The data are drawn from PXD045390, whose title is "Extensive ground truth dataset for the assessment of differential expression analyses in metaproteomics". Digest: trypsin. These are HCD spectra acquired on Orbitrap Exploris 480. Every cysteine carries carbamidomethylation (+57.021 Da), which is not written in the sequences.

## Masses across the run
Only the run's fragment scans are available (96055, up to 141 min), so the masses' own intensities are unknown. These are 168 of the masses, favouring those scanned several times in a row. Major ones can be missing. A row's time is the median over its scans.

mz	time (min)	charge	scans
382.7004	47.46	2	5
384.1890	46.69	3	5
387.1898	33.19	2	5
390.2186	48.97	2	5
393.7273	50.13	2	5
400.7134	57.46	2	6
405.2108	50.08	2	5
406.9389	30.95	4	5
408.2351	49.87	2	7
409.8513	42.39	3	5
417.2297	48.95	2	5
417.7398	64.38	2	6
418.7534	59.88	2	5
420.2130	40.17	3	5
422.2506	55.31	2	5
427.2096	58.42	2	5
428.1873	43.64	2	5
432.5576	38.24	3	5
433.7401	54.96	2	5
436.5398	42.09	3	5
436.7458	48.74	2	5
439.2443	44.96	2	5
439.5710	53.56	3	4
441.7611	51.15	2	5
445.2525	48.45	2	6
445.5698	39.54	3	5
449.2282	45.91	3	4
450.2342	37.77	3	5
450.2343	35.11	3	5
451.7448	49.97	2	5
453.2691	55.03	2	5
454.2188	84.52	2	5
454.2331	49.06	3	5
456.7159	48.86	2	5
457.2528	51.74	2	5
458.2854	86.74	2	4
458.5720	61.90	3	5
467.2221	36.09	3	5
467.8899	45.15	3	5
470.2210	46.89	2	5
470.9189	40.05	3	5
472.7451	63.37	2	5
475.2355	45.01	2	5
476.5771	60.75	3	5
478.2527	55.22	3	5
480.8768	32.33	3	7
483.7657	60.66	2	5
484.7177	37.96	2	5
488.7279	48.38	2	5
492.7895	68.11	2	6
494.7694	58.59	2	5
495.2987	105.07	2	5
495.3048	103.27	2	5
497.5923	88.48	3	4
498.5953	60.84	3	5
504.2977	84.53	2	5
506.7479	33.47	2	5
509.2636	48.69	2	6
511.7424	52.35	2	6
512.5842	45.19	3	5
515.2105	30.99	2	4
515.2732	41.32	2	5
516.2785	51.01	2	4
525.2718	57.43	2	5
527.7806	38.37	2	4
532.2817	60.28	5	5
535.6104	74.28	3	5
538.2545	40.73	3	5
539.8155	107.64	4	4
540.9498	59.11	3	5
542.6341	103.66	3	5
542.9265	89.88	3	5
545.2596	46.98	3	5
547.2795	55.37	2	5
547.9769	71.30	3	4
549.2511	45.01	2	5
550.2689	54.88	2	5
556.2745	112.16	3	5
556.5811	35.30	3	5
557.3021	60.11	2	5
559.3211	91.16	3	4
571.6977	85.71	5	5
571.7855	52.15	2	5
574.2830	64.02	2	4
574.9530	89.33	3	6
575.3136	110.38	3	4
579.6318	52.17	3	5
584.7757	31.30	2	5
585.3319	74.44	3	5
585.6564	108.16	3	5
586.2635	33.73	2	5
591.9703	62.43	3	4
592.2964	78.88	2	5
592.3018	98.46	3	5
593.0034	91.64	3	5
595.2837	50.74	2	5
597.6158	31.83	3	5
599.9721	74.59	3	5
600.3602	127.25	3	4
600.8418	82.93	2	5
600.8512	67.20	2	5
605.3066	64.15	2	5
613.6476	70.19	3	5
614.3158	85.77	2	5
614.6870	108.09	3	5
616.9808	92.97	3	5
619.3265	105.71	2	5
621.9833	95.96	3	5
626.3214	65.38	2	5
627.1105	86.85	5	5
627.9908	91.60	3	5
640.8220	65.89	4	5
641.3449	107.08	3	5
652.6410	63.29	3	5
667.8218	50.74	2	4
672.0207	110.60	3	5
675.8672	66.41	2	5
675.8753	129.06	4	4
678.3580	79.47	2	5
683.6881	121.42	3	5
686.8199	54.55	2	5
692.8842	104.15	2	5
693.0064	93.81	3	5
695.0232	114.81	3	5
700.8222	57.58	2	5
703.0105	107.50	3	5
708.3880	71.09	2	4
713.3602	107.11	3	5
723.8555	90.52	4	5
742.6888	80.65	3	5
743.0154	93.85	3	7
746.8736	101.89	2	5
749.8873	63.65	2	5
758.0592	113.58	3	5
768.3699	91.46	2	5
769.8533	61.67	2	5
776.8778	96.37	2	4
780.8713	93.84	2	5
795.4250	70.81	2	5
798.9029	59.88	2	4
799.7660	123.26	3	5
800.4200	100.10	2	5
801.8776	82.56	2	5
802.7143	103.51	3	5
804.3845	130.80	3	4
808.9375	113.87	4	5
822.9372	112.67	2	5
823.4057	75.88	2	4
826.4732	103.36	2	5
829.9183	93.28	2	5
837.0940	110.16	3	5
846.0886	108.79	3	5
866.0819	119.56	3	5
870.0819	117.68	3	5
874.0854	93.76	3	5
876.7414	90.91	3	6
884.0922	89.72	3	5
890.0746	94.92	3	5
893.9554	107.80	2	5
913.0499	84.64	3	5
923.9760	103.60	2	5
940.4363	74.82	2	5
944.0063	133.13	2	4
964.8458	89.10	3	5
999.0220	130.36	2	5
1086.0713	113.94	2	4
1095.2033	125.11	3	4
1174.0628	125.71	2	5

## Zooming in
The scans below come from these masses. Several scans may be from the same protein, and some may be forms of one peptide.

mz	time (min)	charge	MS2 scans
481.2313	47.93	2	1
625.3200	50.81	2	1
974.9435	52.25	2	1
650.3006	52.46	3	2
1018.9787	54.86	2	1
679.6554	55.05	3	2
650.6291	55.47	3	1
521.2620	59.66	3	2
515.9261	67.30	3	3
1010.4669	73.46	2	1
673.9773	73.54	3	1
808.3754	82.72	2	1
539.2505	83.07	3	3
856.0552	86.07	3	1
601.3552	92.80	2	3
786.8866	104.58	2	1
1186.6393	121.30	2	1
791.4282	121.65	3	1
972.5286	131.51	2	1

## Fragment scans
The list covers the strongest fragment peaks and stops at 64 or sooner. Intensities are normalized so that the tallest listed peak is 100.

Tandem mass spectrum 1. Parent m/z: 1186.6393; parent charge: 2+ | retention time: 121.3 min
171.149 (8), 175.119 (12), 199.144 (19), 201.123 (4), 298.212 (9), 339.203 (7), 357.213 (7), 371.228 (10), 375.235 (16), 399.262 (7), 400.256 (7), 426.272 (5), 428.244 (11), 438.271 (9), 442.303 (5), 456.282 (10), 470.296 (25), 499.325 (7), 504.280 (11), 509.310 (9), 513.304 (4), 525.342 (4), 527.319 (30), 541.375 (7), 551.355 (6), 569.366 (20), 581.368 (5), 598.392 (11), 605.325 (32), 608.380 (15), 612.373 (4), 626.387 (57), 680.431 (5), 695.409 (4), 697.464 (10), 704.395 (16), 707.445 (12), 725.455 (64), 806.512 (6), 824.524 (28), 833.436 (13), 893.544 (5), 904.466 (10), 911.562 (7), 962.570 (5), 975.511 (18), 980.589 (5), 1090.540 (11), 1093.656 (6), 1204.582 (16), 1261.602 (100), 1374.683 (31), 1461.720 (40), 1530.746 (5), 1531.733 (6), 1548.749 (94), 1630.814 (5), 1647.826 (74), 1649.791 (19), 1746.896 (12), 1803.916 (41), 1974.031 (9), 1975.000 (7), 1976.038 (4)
Peak identities:
175.119 y1 +R
375.235 y3 +SL
504.280 y4 +E
605.325 y5 +T
704.395 y6 +V
833.436 y7 +E
904.466 y8 +A
975.511 y9 +A
1090.540 y10 +D
1204.582 y11 +N
1261.602 y12 +G
1374.683 y13 +I
1461.720 y14 +S
1548.749 y15 +S
1647.826 y16 +V
1746.896 y17 +V
1803.916 y18 +G
1974.031 y20 +GL
199.144 b2 +VV
298.212 b3 +V
399.262 b4 +T
456.282 b5 +G
569.366 b6 +L
626.387 b7 +G
725.455 b8 +V
824.524 b9 +V
911.562 b10 +S
1530.746 y15-H2O
1531.733 y15-NH3
438.271 b5-H2O
551.355 b6-H2O
608.380 b7-H2O
707.445 b8-H2O
806.512 b9-H2O
893.544 b10-H2O
1093.656 b12-H2O
171.149 a2
541.375 a6
598.392 a7
697.464 a8
201.123 internal VT
357.213 internal VVTG
371.228 internal VTGL
Top hit: VVVTGLGVVSSIGNDAAEVTESLR (high)

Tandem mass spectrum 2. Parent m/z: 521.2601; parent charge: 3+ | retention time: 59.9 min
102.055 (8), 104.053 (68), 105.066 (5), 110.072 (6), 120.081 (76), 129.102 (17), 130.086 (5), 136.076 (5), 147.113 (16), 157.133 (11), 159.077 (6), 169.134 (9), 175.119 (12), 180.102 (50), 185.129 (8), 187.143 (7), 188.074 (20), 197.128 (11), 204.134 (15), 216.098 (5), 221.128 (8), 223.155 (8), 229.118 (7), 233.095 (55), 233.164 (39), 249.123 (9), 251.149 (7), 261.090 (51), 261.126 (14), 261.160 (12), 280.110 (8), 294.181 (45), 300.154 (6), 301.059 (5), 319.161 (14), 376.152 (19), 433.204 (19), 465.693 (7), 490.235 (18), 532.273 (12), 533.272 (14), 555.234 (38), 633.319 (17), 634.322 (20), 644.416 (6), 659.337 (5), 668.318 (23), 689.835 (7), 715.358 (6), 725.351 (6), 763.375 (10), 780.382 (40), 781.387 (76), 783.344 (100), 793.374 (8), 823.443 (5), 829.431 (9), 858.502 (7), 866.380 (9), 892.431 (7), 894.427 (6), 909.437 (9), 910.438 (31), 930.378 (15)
Peak identities:
147.113 y1 +K
715.358 y6
261.160 b2 +FL
533.272 b5 +SQG
129.102 y1-H2O
130.086 y1-NH3
233.164 a2
781.387 precursor^2
104.053 M immonium
110.072 H immonium
120.081 F immonium
Top hit: FLSQGGAWNHVAM(ox)K (fairly high)
Looks chimeric with: LM(ox)DIGCYR [z=2] - y1 175.119, b2 261.126, b3 376.152, y4 555.234, y5 668.318, y6 783.344, y7 930.378

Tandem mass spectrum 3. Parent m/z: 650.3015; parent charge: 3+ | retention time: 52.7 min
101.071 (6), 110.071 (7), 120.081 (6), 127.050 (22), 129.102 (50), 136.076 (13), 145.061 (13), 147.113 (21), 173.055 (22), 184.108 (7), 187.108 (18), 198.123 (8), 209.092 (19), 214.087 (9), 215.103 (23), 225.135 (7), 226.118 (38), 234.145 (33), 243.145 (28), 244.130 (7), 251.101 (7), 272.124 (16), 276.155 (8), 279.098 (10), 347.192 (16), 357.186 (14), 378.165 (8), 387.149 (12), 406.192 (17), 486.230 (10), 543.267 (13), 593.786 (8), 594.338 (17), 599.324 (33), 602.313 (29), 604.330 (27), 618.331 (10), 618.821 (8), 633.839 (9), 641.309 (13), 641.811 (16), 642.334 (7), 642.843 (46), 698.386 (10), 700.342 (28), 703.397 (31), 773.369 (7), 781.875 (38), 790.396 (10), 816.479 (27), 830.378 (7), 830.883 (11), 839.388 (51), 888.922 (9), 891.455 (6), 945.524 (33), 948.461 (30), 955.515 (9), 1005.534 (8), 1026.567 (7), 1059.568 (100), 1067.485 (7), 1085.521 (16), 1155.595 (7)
Peak identities:
147.113 y1 +K
234.145 y2 +S
406.192 y4 +GD
602.313 y6 +PV
790.396 y8 +ST
948.461 y10 +GT
1085.521 y11 +H
543.267 y11^2
593.786 y12^2 +T
700.342 y14^2 +VN
781.875 y15^2 +Y
839.388 y16^2 +D
888.922 y17^2 +V
173.055 b2 +GD
272.124 b3 +V
387.149 b4 +D
129.102 y1-H2O
773.369 y8-NH3
830.378 y16-H2O^2
830.883 y16-NH3^2
145.061 a2
244.130 a3
378.165 internal VDY
110.071 H immonium
136.076 Y immonium
Top hit: GDVDYVNTHGTSTPVGDSK (high)

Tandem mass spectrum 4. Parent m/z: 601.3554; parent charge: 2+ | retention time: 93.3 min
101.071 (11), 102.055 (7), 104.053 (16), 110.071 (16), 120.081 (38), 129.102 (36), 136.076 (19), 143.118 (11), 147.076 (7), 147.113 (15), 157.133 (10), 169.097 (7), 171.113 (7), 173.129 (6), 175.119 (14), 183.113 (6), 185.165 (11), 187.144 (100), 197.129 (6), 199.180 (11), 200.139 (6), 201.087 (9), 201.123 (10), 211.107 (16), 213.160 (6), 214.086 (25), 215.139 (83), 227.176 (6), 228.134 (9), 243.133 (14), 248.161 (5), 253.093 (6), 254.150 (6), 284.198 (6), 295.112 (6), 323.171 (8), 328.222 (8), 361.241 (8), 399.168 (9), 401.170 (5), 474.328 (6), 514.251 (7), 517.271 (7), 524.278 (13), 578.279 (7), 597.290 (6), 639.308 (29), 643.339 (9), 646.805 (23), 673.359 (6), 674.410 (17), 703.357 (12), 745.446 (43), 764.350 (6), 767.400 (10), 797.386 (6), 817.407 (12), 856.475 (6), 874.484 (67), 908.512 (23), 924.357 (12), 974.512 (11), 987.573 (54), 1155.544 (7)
Peak identities:
147.113 y1 +K
361.241 y3 +TI
474.328 y4 +I
674.410 y6 +AE
745.446 y7 +A
874.484 y8 +E
987.573 y9 +I
215.139 b2 +TL
328.222 b3 +I
129.102 y1-H2O
856.475 y8-H2O
197.129 b2-H2O
187.144 a2
199.180 internal LI-CO
201.087 internal EA
227.176 internal LI
243.133 internal IE
102.055 E immonium
Top hit: TLIEAAEITIK (high)

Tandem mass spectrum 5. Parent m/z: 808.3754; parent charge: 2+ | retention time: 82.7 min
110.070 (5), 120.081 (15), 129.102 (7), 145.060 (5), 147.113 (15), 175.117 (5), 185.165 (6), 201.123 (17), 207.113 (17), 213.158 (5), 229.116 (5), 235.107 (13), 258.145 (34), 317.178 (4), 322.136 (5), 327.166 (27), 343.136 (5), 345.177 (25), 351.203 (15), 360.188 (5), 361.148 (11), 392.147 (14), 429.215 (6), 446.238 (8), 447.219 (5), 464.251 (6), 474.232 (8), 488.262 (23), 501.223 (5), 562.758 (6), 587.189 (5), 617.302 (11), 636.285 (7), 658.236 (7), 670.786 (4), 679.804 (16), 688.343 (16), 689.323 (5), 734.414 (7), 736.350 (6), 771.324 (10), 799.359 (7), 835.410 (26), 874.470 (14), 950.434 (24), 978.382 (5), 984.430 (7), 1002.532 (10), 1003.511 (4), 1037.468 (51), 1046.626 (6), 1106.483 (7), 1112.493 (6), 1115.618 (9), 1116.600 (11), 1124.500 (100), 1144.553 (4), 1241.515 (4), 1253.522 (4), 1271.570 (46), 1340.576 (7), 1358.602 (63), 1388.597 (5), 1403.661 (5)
Peak identities:
147.113 y1 +K
351.203 y3 +GF
488.262 y4 +H
617.302 y5 +E
688.343 y6 +A
835.410 y7 +F
950.434 y8 +D
1037.468 y9 +S
1124.500 y10 +S
562.758 y10^2
1271.570 y11 +F
636.285 y11^2
1358.602 y12 +S
679.804 y12^2
736.350 y13^2 +I
145.060 b2 +SG
258.145 b3 +I
345.177 b4 +S
129.102 y1-H2O
1106.483 y10-H2O
327.166 b4-H2O
474.232 b5-H2O
201.123 internal IS
207.113 internal SF-CO
235.107 internal SF
110.070 H immonium
120.081 F immonium
Top hit: SGISFSSDFAEHGFK (high)

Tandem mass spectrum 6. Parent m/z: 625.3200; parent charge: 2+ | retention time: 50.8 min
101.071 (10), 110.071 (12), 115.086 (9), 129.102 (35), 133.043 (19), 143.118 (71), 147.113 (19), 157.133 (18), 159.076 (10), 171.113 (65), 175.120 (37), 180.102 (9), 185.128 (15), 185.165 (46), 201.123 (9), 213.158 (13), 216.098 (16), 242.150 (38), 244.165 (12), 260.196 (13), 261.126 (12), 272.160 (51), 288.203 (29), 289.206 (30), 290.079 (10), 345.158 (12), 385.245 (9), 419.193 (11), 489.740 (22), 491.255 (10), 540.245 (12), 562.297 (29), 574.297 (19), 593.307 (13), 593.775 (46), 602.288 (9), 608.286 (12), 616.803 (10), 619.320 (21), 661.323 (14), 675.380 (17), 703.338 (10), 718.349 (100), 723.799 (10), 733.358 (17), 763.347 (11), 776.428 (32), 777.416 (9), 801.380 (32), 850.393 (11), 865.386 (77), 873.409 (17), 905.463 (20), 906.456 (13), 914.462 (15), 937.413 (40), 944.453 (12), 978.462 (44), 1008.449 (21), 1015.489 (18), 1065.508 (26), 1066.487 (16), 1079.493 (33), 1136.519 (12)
Peak identities:
175.120 y1 +R
574.297 y6
661.323 y7 +S
718.349 y8 +G
865.386 y9 +M(ox)
978.462 y10 +I
489.740 y10^2
159.076 b2 +TG
272.160 b3 +I
385.245 b4 +I
733.358 b8
801.380 y9-CH4SO
244.165 a3
616.803 precursor-NH3^2
Top hit: TGIIM(ox)GSGGPSTR (fairly high)

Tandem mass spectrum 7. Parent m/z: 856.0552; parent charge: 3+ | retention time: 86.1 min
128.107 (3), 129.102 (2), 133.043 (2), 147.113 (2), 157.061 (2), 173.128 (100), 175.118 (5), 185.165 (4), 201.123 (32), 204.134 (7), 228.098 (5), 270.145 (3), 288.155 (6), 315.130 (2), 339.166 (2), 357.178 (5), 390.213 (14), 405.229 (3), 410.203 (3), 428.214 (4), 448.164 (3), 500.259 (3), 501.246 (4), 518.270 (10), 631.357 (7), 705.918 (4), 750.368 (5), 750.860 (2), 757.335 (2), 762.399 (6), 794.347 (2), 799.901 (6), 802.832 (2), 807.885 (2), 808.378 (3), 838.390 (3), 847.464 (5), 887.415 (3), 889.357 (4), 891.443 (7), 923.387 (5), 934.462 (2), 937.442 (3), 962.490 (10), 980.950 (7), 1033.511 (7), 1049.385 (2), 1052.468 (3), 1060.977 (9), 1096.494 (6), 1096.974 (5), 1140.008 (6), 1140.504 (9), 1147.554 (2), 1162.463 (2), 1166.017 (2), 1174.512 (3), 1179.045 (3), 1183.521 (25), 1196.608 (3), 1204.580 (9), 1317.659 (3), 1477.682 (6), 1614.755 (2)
Peak identities:
147.113 y1 +K
204.134 y2 +G
390.213 y3 +W
518.270 y4 +Q
631.357 y5 +I
762.399 y6 +M
891.443 y7 +E
962.490 y8 +A
1033.511 y9 +A
1147.554 y10 +N
1204.580 y11 +G
1317.659 y12 +I
1477.682 y13 +C
1614.755 y14 +H
807.885 y14^2
937.442 y17^2 +TSA
980.950 y18^2 +S
1060.977 y19^2 +C
1096.494 y20^2 +A
1140.008 y21^2 +S
1183.521 y22^2 +S
201.123 b2 +SI
288.155 b3 +S
794.347 b8
802.832 b16^2
129.102 y1-H2O
500.259 y4-H2O
501.246 y4-NH3
1052.468 y19-NH3^2
1174.512 y22-H2O^2
270.145 b3-H2O
357.178 b4-H2O
428.214 b5-H2O
173.128 a2
133.043 C(cam) immonium
1140.504 y21^2 isotope
Top hit: SISSACSTSAHCIGNAAEMIQWGK (high)

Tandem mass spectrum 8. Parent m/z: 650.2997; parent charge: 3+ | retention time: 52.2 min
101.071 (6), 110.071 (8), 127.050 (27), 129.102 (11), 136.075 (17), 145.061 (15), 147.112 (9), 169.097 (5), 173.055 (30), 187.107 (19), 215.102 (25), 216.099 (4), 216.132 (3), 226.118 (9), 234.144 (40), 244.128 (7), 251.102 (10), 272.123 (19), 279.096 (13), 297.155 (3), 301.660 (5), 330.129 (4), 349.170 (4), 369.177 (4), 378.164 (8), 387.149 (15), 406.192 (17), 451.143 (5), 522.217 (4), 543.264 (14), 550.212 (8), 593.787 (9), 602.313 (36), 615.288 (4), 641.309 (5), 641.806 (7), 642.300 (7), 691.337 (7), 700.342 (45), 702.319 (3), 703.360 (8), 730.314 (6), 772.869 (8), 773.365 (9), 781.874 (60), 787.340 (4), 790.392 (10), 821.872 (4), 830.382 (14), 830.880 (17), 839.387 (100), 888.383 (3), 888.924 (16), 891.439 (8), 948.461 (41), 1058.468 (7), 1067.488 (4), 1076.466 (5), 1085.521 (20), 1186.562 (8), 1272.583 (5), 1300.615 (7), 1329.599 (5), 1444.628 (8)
Same precursor as scan 3 and at about the same time. Recurring here: scan 3's y10, y11, y11^2, y12^2, y14^2, y15^2, y16^2 and y17^2.
Peak identities:
147.112 y1 +K
234.144 y2 +S
349.170 y3 +D
406.192 y4 +G
602.313 y6 +PV
301.660 y6^2
703.360 y7 +T
790.392 y8 +S
891.439 y9 +T
948.461 y10 +G
1085.521 y11 +H
543.264 y11^2
1186.562 y12 +T
593.787 y12^2
1300.615 y13 +N
700.342 y14^2 +V
781.874 y15^2 +Y
839.387 y16^2 +D
888.924 y17^2 +V
173.055 b2 +GD
272.123 b3 +V
387.149 b4 +D
550.212 b5 +Y
1444.628 b14
129.102 y1-H2O
216.132 y2-H2O
773.365 y8-NH3
641.806 y13-H2O^2
642.300 y13-NH3^2
691.337 y14-H2O^2
772.869 y15-H2O^2
830.382 y16-H2O^2
830.880 y16-NH3^2
145.061 a2
244.128 a3
522.217 a5
187.107 internal DV-CO
215.102 internal DV
216.099 internal NT
251.102 internal DY-CO
279.096 internal DY
330.129 internal DVD
369.177 internal PVGD
378.164 internal VDY
110.071 H immonium
136.075 Y immonium
Top hit: GDVDYVNTHGTSTPVGDSK (high)

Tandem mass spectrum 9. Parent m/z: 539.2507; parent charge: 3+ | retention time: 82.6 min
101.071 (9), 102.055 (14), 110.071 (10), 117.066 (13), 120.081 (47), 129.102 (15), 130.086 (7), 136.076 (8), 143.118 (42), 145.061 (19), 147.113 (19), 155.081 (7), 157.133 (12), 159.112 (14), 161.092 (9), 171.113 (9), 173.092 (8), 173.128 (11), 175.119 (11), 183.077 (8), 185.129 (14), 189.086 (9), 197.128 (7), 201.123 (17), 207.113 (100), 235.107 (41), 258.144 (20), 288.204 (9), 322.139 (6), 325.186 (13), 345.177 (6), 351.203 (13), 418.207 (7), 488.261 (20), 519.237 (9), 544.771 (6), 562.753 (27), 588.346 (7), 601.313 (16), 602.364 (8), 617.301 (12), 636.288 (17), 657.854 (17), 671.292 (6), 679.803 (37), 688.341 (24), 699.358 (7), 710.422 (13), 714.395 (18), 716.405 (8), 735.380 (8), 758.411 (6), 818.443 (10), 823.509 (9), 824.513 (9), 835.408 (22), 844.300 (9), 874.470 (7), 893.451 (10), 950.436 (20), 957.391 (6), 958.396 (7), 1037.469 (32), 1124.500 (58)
The same neutral mass as scan 5, in a different charge state and at about the same time. Shared peaks include that scan's y6, y7, y8, y9, y10, y10^2, y11^2 and y12^2.
Peak identities:
147.113 y1 +K
351.203 y3 +GF
488.261 y4 +H
617.301 y5 +E
688.341 y6 +A
835.408 y7 +F
418.207 y7^2
950.436 y8 +D
1037.469 y9 +S
519.237 y9^2
1124.500 y10 +S
562.753 y10^2
636.288 y11^2 +F
679.803 y12^2 +S
145.061 b2 +SG
258.144 b3 +I
345.177 b4 +S
129.102 y1-H2O
130.086 y1-NH3
671.292 y12-NH3^2
117.066 a2
143.118 internal GI-CO
171.113 internal GI
173.128 internal IS-CO
201.123 internal IS
207.113 internal SF-CO
235.107 internal SF
322.139 internal SFS
102.055 E immonium
110.071 H immonium
120.081 F immonium
Top hit: SGISFSSDFAEHGFK (high)

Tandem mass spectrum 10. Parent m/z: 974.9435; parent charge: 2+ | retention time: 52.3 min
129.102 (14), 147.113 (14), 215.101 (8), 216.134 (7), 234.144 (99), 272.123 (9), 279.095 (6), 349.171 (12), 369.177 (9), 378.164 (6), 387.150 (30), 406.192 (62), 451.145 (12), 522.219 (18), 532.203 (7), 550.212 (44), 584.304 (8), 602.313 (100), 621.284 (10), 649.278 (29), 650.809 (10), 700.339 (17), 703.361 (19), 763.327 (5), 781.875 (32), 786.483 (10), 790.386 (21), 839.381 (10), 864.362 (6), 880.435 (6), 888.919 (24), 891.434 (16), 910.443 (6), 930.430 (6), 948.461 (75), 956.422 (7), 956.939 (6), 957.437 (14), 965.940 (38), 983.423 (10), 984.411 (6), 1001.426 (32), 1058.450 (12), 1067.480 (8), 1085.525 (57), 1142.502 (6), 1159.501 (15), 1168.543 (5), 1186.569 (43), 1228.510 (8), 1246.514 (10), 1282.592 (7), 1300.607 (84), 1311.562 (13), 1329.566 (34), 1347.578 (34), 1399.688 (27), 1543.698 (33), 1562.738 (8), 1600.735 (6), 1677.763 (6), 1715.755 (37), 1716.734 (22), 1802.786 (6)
The same neutral mass as scan 8, in a different charge state and at about the same time. The peaks in common include that scan's y10, y11, y12, y13, y14^2, y15^2, y16^2 and y17^2.
Peak identities:
147.113 y1 +K
234.144 y2 +S
349.171 y3 +D
406.192 y4 +G
602.313 y6 +PV
703.361 y7 +T
790.386 y8 +S
891.434 y9 +T
948.461 y10 +G
1085.525 y11 +H
1186.569 y12 +T
1300.607 y13 +N
650.809 y13^2
1399.688 y14 +V
700.339 y14^2
1562.738 y15 +Y
781.875 y15^2
1677.763 y16 +D
839.381 y16^2
888.919 y17^2 +V
272.123 b3 +GDV
387.150 b4 +D
550.212 b5 +Y
649.278 b6 +V
763.327 b7 +N
864.362 b8 +T
1001.426 b9 +H
1058.450 b10 +G
1159.501 b11 +T
1246.514 b12 +S
1347.578 b13 +T
1543.698 b15 +PV
1600.735 b16 +G
1715.755 b17 +D
1802.786 b18 +S
129.102 y1-H2O
216.134 y2-H2O
584.304 y6-H2O
1168.543 y12-H2O
1282.592 y13-H2O
532.203 b5-H2O
983.423 b9-H2O
984.411 b9-NH3
1228.510 b12-H2O
1329.566 b13-H2O
522.219 a5
621.284 a6
965.940 precursor-H2O^2
215.101 internal DV
279.095 internal DY
369.177 internal PVGD
378.164 internal VDY
Top hit: GDVDYVNTHGTSTPVGDSK (high)

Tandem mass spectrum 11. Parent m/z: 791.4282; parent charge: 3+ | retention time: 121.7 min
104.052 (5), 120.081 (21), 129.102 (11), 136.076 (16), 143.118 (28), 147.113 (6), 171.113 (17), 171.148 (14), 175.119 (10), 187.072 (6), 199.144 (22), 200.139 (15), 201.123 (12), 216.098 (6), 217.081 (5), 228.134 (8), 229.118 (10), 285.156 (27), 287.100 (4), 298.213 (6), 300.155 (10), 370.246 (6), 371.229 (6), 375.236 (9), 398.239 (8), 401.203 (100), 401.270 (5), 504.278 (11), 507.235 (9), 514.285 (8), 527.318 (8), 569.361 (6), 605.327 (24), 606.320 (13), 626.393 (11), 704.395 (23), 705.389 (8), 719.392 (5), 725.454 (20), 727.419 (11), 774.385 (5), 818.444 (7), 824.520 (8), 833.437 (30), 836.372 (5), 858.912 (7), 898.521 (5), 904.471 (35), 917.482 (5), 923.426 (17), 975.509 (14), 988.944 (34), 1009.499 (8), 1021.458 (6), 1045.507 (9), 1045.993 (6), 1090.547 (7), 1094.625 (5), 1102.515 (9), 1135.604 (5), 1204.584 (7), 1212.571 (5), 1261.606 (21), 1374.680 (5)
Same neutral mass as scan 1, in a different charge state and at about the same time. The peaks in common include that scan's y6, y7, y8, y9, y10, y11, y12 and y13.
Peak identities:
175.119 y1 +R
375.236 y3 +SL
504.278 y4 +E
605.327 y5 +T
704.395 y6 +V
833.437 y7 +E
904.471 y8 +A
975.509 y9 +A
1090.547 y10 +D
1204.584 y11 +N
1261.606 y12 +G
1374.680 y13 +I
199.144 b2 +VV
298.213 b3 +V
569.361 b6 +TGL
626.393 b7 +G
725.454 b8 +V
824.520 b9 +V
171.148 a2
228.134 internal GLG
285.156 internal IGN
287.100 internal GND
300.155 internal AEV
371.229 internal VTGL
401.203 internal AEVT
Top hit: VVVTGLGVVSSIGNDAAEVTESLR (high)

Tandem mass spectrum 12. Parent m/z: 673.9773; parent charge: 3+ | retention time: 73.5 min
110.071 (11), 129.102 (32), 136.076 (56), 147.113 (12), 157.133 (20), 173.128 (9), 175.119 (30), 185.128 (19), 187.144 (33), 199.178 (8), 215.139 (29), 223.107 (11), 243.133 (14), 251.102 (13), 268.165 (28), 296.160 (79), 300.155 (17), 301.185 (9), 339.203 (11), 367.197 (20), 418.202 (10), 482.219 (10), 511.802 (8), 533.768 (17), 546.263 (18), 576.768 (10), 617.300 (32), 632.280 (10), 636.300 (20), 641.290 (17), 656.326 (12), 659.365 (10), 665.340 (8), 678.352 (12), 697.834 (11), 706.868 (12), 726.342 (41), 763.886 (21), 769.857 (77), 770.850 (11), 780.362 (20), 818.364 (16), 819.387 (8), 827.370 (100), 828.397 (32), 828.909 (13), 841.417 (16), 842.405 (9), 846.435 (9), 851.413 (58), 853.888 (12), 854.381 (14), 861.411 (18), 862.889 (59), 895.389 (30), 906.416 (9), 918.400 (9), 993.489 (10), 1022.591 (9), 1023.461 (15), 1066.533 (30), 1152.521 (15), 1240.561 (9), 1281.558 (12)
Peak identities:
175.119 y1 +R
418.202 y3 +NE
546.263 y4 +Q
617.300 y5 +A
780.362 y6 +Y
895.389 y7 +D
1152.521 y9 +EK
576.768 y9^2
1281.558 y10 +E
641.290 y10^2
697.834 y11^2 +L
726.342 y12^2 +G
769.857 y13^2 +S
827.370 y14^2 +D
862.889 y15^2 +A
296.160 b3 +(pyro)-QAL
367.197 b4 +A
482.219 b5 +D
1240.561 b12
632.280 y10-H2O^2
818.364 y14-H2O^2
853.888 y15-H2O^2
854.381 y15-NH3^2
268.165 a3
339.203 a4
157.133 internal AL-CO
185.128 internal AL
215.139 internal LE-CO
243.133 internal LE
300.155 internal LAD
136.076 Y immonium
Top hit: (pyro)-QALADSGLEEKDYAQNER (low) / (pyro)-QAIADSGLEEKDYAQNER (low)

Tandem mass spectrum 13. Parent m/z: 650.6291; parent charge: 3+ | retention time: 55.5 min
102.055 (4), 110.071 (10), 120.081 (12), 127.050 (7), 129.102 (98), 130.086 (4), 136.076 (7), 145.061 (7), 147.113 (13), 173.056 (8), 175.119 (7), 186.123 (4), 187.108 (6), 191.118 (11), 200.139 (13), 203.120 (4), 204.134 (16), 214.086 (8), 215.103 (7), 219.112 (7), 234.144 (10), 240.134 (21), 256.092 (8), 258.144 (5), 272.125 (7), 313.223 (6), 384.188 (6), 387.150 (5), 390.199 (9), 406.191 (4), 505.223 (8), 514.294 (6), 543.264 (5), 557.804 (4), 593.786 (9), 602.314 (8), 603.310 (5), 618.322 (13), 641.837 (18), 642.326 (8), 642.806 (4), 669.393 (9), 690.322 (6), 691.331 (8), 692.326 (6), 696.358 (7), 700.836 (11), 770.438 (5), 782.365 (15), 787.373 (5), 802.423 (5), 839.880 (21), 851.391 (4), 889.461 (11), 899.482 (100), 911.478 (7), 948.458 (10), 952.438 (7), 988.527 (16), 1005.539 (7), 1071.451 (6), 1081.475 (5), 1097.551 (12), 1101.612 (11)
Against scan 3, this peptide measures about 0.98 Da heavier. Shared peaks include that scan's b4, y1, y2, y4, y6, y10, y11^2 and y12^2. Shifted by that mass, divided by the ion's charge: scan 3's y14^2 to 700.836, y15^2 to 782.365, y16^2 to 839.880.
Peak identities:
147.113 y1 +K
234.144 y2 +S
406.191 y4 +GD
602.314 y6 +PV
948.458 y10
543.264 y11^2 +H
593.786 y12^2 +T
700.836 y14^2 +VN(deam)
782.365 y15^2 +Y
839.880 y16^2 +D
173.056 b2 +GD
272.125 b3 +V
387.150 b4 +D
129.102 y1-H2O
130.086 y1-NH3
692.326 y14-NH3^2
145.061 a2
110.071 H immonium
136.076 Y immonium
Top hit: GDVDYVN(deam)THGTSTPVGDSK (fairly high)

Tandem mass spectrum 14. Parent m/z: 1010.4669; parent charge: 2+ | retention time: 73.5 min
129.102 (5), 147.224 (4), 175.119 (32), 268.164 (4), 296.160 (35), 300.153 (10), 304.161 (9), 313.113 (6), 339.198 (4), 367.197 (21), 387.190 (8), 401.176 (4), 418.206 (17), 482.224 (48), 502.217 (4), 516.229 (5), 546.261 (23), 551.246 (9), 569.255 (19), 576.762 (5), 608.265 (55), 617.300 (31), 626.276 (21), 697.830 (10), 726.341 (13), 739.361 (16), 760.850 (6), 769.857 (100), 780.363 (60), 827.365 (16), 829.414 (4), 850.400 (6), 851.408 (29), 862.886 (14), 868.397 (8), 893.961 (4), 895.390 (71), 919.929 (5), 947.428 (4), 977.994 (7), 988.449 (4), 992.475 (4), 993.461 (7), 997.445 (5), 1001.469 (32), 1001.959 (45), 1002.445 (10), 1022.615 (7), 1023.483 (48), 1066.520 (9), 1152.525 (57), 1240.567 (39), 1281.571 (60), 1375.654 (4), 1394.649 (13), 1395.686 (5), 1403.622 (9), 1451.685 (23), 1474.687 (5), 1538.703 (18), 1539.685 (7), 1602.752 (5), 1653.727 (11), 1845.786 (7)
Peak identities:
175.119 y1 +R
304.161 y2 +E
418.206 y3 +N
546.261 y4 +Q
617.300 y5 +A
780.363 y6 +Y
895.390 y7 +D
1023.483 y8 +K
1152.525 y9 +E
576.762 y9^2
1281.571 y10 +E
1394.649 y11 +L
697.830 y11^2
1451.685 y12 +G
726.341 y12^2
1538.703 y13 +S
769.857 y13^2
1653.727 y14 +D
827.365 y14^2
862.886 y15^2 +A
296.160 b3 +(pyro)-QAL
367.197 b4 +A
482.224 b5 +D
569.255 b6 +S
626.276 b7 +G
739.361 b8 +L
868.397 b9 +E
997.445 b10 +E
1240.567 b12 +KD
1403.622 b13 +Y
401.176 y3-NH3
760.850 y13-H2O^2
551.246 b6-H2O
608.265 b7-H2O
850.400 b9-H2O
268.164 a3
1001.469 precursor-H2O^2
1001.959 precursor-NH3^2
300.153 internal LAD
387.190 internal EEK
502.217 internal EEKD
Top hit: (pyro)-QALADSGLEEKDYAQNER (low) / (pyro)-QAIADSGLEEKDYAQNER (low)

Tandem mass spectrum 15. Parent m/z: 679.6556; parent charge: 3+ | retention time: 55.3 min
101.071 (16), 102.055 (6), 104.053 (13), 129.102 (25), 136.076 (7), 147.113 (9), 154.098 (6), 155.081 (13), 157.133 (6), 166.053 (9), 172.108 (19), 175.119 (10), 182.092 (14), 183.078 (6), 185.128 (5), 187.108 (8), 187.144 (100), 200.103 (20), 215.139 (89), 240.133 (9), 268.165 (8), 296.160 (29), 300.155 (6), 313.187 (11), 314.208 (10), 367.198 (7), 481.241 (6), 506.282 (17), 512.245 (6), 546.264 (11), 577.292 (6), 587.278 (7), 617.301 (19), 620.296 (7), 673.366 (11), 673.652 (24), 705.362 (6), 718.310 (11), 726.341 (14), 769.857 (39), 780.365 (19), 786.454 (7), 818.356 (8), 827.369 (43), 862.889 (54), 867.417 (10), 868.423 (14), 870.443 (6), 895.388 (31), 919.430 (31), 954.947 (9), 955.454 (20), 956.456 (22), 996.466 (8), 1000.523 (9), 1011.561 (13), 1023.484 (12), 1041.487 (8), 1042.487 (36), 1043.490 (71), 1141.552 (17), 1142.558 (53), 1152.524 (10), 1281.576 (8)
Peak identities:
175.119 y1 +R
546.264 y4 +QNE
617.301 y5 +A
780.365 y6 +Y
895.388 y7 +D
1023.484 y8 +K
512.245 y8^2
1152.524 y9 +E
1281.576 y10 +E
726.341 y12^2 +GL
769.857 y13^2 +S
827.369 y14^2 +D
862.889 y15^2 +A
919.430 y16^2 +L
954.947 y17^2 +A
200.103 b2 +QA
313.187 b3 +L
1142.558 b11
818.356 y14-H2O^2
182.092 b2-H2O
183.078 b2-NH3
296.160 b3-NH3
367.198 b4-NH3
481.241 b5-H2O
996.466 b10-H2O
620.296 b12-H2O^2
101.071 a1
172.108 a2
673.652 precursor-H2O^3
157.133 internal AL-CO
185.128 internal AL
300.155 internal LAD
102.055 E immonium
136.076 Y immonium
Top hit: QALADSGLEEKDYAQNER (low) / QAIADSGLEEKDYAQNER (low)

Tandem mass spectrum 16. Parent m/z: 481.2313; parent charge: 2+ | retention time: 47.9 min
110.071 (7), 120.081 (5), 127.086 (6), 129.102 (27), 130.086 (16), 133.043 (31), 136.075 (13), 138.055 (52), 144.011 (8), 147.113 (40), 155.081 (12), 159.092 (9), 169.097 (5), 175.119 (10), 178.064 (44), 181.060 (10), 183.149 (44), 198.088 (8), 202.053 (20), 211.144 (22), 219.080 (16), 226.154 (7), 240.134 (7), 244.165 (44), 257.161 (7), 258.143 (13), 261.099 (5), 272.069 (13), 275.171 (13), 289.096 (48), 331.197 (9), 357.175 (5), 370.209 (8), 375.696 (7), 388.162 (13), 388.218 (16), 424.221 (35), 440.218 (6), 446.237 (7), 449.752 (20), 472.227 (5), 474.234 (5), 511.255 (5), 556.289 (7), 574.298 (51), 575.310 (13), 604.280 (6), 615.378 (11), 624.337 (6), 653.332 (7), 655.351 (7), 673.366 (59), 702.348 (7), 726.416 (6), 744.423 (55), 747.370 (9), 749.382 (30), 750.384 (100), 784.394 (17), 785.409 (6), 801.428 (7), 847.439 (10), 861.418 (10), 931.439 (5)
Peak identities:
147.113 y1 +K
244.165 y2 +P
331.197 y3 +S
388.218 y4 +G
574.298 y5 +W
673.366 y6 +V
801.428 y7 +Q
289.096 b2 +CQ
388.162 b3 +V
129.102 y1-H2O
130.086 y1-NH3
226.154 y2-H2O
370.209 y4-H2O
556.289 y5-H2O
655.351 y6-H2O
784.394 y7-NH3
272.069 b2-NH3
133.043 a1
261.099 a2
472.227 precursor-H2O^2
159.092 W immonium
Top hit: CQVWGSPK (high)

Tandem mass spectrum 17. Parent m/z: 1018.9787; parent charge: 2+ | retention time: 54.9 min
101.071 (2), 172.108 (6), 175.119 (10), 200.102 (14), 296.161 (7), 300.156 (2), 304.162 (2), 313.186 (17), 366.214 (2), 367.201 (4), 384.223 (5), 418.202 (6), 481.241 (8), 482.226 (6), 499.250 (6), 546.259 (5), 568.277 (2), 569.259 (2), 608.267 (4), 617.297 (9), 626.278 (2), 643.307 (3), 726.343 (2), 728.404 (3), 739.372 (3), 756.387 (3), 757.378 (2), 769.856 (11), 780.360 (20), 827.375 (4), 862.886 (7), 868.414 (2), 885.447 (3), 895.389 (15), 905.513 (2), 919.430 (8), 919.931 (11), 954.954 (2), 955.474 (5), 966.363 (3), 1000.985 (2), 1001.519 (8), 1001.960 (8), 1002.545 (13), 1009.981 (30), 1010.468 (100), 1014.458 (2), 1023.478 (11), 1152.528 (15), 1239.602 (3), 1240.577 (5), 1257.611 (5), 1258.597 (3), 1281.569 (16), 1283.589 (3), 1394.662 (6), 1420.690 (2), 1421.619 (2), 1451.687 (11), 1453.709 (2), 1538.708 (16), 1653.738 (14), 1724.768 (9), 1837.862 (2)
Peak identities:
175.119 y1 +R
304.162 y2 +E
418.202 y3 +N
546.259 y4 +Q
617.297 y5 +A
780.360 y6 +Y
895.389 y7 +D
1023.478 y8 +K
1152.528 y9 +E
1281.569 y10 +E
1394.662 y11 +L
1451.687 y12 +G
726.343 y12^2
1538.708 y13 +S
769.856 y13^2
1653.738 y14 +D
827.375 y14^2
1724.768 y15 +A
862.886 y15^2
1837.862 y16 +L
919.430 y16^2
954.954 y17^2 +A
200.102 b2 +QA
313.186 b3 +L
384.223 b4 +A
499.250 b5 +D
643.307 b7 +SG
756.387 b8 +L
885.447 b9 +E
1014.458 b10 +E
1257.611 b12 +KD
296.161 b3-NH3
366.214 b4-H2O
367.201 b4-NH3
481.241 b5-H2O
482.226 b5-NH3
568.277 b6-H2O
569.259 b6-NH3
626.278 b7-NH3
739.372 b8-NH3
868.414 b9-NH3
1239.602 b12-H2O
1240.577 b12-NH3
101.071 a1
172.108 a2
1009.981 precursor-H2O^2
1010.468 precursor-NH3^2
300.156 internal LAD
919.931 y16^2 isotope
Top hit: QALADSGLEEKDYAQNER (low) / QAIADSGLEEKDYAQNER (low)

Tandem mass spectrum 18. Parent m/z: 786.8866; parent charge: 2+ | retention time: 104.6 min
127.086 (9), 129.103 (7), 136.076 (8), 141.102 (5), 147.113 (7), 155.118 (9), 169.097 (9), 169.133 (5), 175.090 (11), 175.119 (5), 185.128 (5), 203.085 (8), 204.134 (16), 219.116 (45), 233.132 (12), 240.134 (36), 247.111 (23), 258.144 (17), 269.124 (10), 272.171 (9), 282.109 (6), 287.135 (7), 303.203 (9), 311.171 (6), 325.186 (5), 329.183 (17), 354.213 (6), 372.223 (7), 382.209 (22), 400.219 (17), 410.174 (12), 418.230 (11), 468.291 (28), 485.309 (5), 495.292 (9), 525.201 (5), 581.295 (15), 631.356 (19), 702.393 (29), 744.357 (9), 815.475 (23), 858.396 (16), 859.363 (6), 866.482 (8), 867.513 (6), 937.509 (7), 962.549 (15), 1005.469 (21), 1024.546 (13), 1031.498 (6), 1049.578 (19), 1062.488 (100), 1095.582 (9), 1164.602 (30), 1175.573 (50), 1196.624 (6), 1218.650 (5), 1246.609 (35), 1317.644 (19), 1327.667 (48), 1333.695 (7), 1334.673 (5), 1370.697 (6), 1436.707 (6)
Peak identities:
147.113 y1 +K
866.482 y7
937.509 y8 +A
1024.546 y9 +S
1095.582 y10 +A
1196.624 y11 +T
1370.697 y13 +SS
203.085 b2 +AM
129.103 y1-H2O
175.090 a2
Top hit: AMSSTASATLATWFK (fairly high)
Looks chimeric with: M(ox)VYDSFIAYPVPR [z=2] - y1 175.119, b2 247.111, y2 272.171, b3 410.174, y4 468.291, b4 525.201, y5 631.356, y6 702.393, y7 815.475, y8 962.549, y9 1049.578, y10 1164.602, y11 1327.667

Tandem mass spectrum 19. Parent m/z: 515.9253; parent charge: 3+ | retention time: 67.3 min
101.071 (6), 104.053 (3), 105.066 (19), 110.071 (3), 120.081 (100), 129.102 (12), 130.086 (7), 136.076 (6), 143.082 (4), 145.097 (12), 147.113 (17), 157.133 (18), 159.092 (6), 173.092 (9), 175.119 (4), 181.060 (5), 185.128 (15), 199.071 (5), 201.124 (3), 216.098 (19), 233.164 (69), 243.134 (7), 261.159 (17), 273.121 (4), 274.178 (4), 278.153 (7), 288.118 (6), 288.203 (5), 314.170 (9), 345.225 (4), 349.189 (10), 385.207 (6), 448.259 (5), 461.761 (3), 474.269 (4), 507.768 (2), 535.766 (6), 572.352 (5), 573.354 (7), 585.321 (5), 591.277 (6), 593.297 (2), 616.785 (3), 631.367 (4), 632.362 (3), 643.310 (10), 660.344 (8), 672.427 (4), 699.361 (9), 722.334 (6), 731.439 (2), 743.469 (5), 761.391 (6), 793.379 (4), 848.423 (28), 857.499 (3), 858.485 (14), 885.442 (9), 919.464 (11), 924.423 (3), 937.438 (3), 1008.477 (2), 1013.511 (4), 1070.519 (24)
Relative to scan 2, the neutral mass is about 16.00 Da lighter. Shared peaks include scan 2's b2 and y1. Moved by the same mass: scan 2's y6 to 699.361.
Peak identities:
147.113 y1 +K
278.153 y2 +M
349.189 y3 +A
448.259 y4 +V
585.321 y5 +H
699.361 y6 +N
885.442 y7 +W
1013.511 y9 +GA
1070.519 y10 +G
535.766 y10^2
643.310 y12^2 +SQ
261.159 b2 +FL
129.102 y1-H2O
130.086 y1-NH3
591.277 y11-NH3^2
233.164 a2
201.124 internal LS
216.098 internal SQ
273.121 internal SQG
101.071 Q immonium
104.053 M immonium
110.071 H immonium
120.081 F immonium
159.092 W immonium
Top hit: FLSQGGAWNHVAMK (high)
Looks chimeric with: LASTWEGIR [z=2] - y1 175.119, b2 185.128, y2 288.203, y3 345.225, y4 474.269, y5 660.344, y6 761.391, y7 848.423, y8 919.464

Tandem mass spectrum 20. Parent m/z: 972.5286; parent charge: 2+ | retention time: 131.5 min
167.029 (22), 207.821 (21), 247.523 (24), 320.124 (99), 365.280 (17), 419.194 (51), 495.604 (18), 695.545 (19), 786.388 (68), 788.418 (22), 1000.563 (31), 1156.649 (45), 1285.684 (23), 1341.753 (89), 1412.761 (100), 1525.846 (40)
Peak identities:
788.418 y6
1000.563 y8 +LV
1341.753 y13
1412.761 y14 +A
1525.846 y15 +I
320.124 b3 +DGF
419.194 b4 +V
1156.649 b13
Top hit: DGFVIAGGAGVLVLEELER (fairly high)

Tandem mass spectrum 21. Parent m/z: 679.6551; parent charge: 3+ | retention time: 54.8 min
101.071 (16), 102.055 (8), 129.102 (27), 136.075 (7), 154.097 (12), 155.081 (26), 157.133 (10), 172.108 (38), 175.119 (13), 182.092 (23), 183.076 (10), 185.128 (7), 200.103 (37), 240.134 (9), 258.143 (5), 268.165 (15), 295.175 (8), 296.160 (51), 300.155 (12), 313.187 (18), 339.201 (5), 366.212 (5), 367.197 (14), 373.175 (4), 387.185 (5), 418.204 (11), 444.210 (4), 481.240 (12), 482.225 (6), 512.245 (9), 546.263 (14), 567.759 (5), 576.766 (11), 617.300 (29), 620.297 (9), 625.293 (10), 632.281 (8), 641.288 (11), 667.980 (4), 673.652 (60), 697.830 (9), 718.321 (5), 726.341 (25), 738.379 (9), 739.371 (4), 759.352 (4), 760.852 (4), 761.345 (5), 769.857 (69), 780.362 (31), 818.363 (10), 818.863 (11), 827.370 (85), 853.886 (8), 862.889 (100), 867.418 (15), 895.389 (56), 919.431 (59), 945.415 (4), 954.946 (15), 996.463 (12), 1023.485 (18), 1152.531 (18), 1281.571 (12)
Peak identities:
175.119 y1 +R
418.204 y3 +NE
546.263 y4 +Q
617.300 y5 +A
780.362 y6 +Y
895.389 y7 +D
1023.485 y8 +K
512.245 y8^2
1152.531 y9 +E
576.766 y9^2
1281.571 y10 +E
641.288 y10^2
697.830 y11^2 +L
726.341 y12^2 +G
769.857 y13^2 +S
827.370 y14^2 +D
862.889 y15^2 +A
919.431 y16^2 +L
954.946 y17^2 +A
200.103 b2 +QA
313.187 b3 +L
567.759 y9-H2O^2
632.281 y10-H2O^2
760.852 y13-H2O^2
761.345 y13-NH3^2
818.363 y14-H2O^2
818.863 y14-NH3^2
853.886 y15-H2O^2
182.092 b2-H2O
183.076 b2-NH3
295.175 b3-H2O
296.160 b3-NH3
366.212 b4-H2O
367.197 b4-NH3
481.240 b5-H2O
482.225 b5-NH3
625.293 b7-H2O
738.379 b8-H2O
996.463 b10-H2O
620.297 b12-H2O^2
101.071 a1
172.108 a2
673.652 precursor-H2O^3
157.133 internal AL-CO
185.128 internal AL
240.134 internal EK-H2O
258.143 internal EK
300.155 internal LAD
373.175 internal EKD
387.185 internal EEK
102.055 E immonium
136.075 Y immonium
Top hit: QALADSGLEEKDYAQNER (low) / QAIADSGLEEKDYAQNER (low)

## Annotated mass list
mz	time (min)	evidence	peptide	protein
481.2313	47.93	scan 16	CQVWGSPK	fabB
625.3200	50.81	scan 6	TGIIM(ox)GSGGPSTR	fabB
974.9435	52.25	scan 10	GDVDYVNTHGTSTPVGDSK	fabB
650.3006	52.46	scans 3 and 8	GDVDYVNTHGTSTPVGDSK	fabB
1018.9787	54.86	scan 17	QALADSGLEEKDYAQNER (I or L uncertain)	fabB
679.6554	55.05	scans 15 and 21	QALADSGLEEKDYAQNER (I or L uncertain)	fabB
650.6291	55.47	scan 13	GDVDYVN(deam)THGTSTPVGDSK	fabB
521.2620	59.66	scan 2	FLSQGGAWNHVAM(ox)K	fabB
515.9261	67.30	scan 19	FLSQGGAWNHVAMK	fabB
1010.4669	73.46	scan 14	(pyro)-QALADSGLEEKDYAQNER (I or L uncertain)	fabB
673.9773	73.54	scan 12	(pyro)-QALADSGLEEKDYAQNER (I or L uncertain)	fabB
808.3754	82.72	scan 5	SGISFSSDFAEHGFK	fabB
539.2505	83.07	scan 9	SGISFSSDFAEHGFK	fabB
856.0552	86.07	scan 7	SISSACSTSAHCIGNAAEMIQWGK	fabB
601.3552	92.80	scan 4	TLIEAAEITIK	fabB
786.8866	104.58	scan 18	AMSSTASATLATWFK	fabB
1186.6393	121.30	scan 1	VVVTGLGVVSSIGNDAAEVTESLR	fabB
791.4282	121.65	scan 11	VVVTGLGVVSSIGNDAAEVTESLR	fabB
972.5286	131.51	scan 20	DGFVIAGGAGVLVLEELER	fabB

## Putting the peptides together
- Scans 1, 2, 3, 4, 5, 6, 7, 8, 9, 10, 11, 12, 13, 14, 15, 16, 17, 18, 19, 20 and 21: 11 peptides of 3-oxoacyl-[acyl-carrier-protein] synthase 1 (fabB, A0A8I2KHR4, Rhizobium leguminosarum). These scans cover residues 4-27, 31-53, 70-125, 140-154, 161-184, 230-248 and 293-311 of its 410 residues.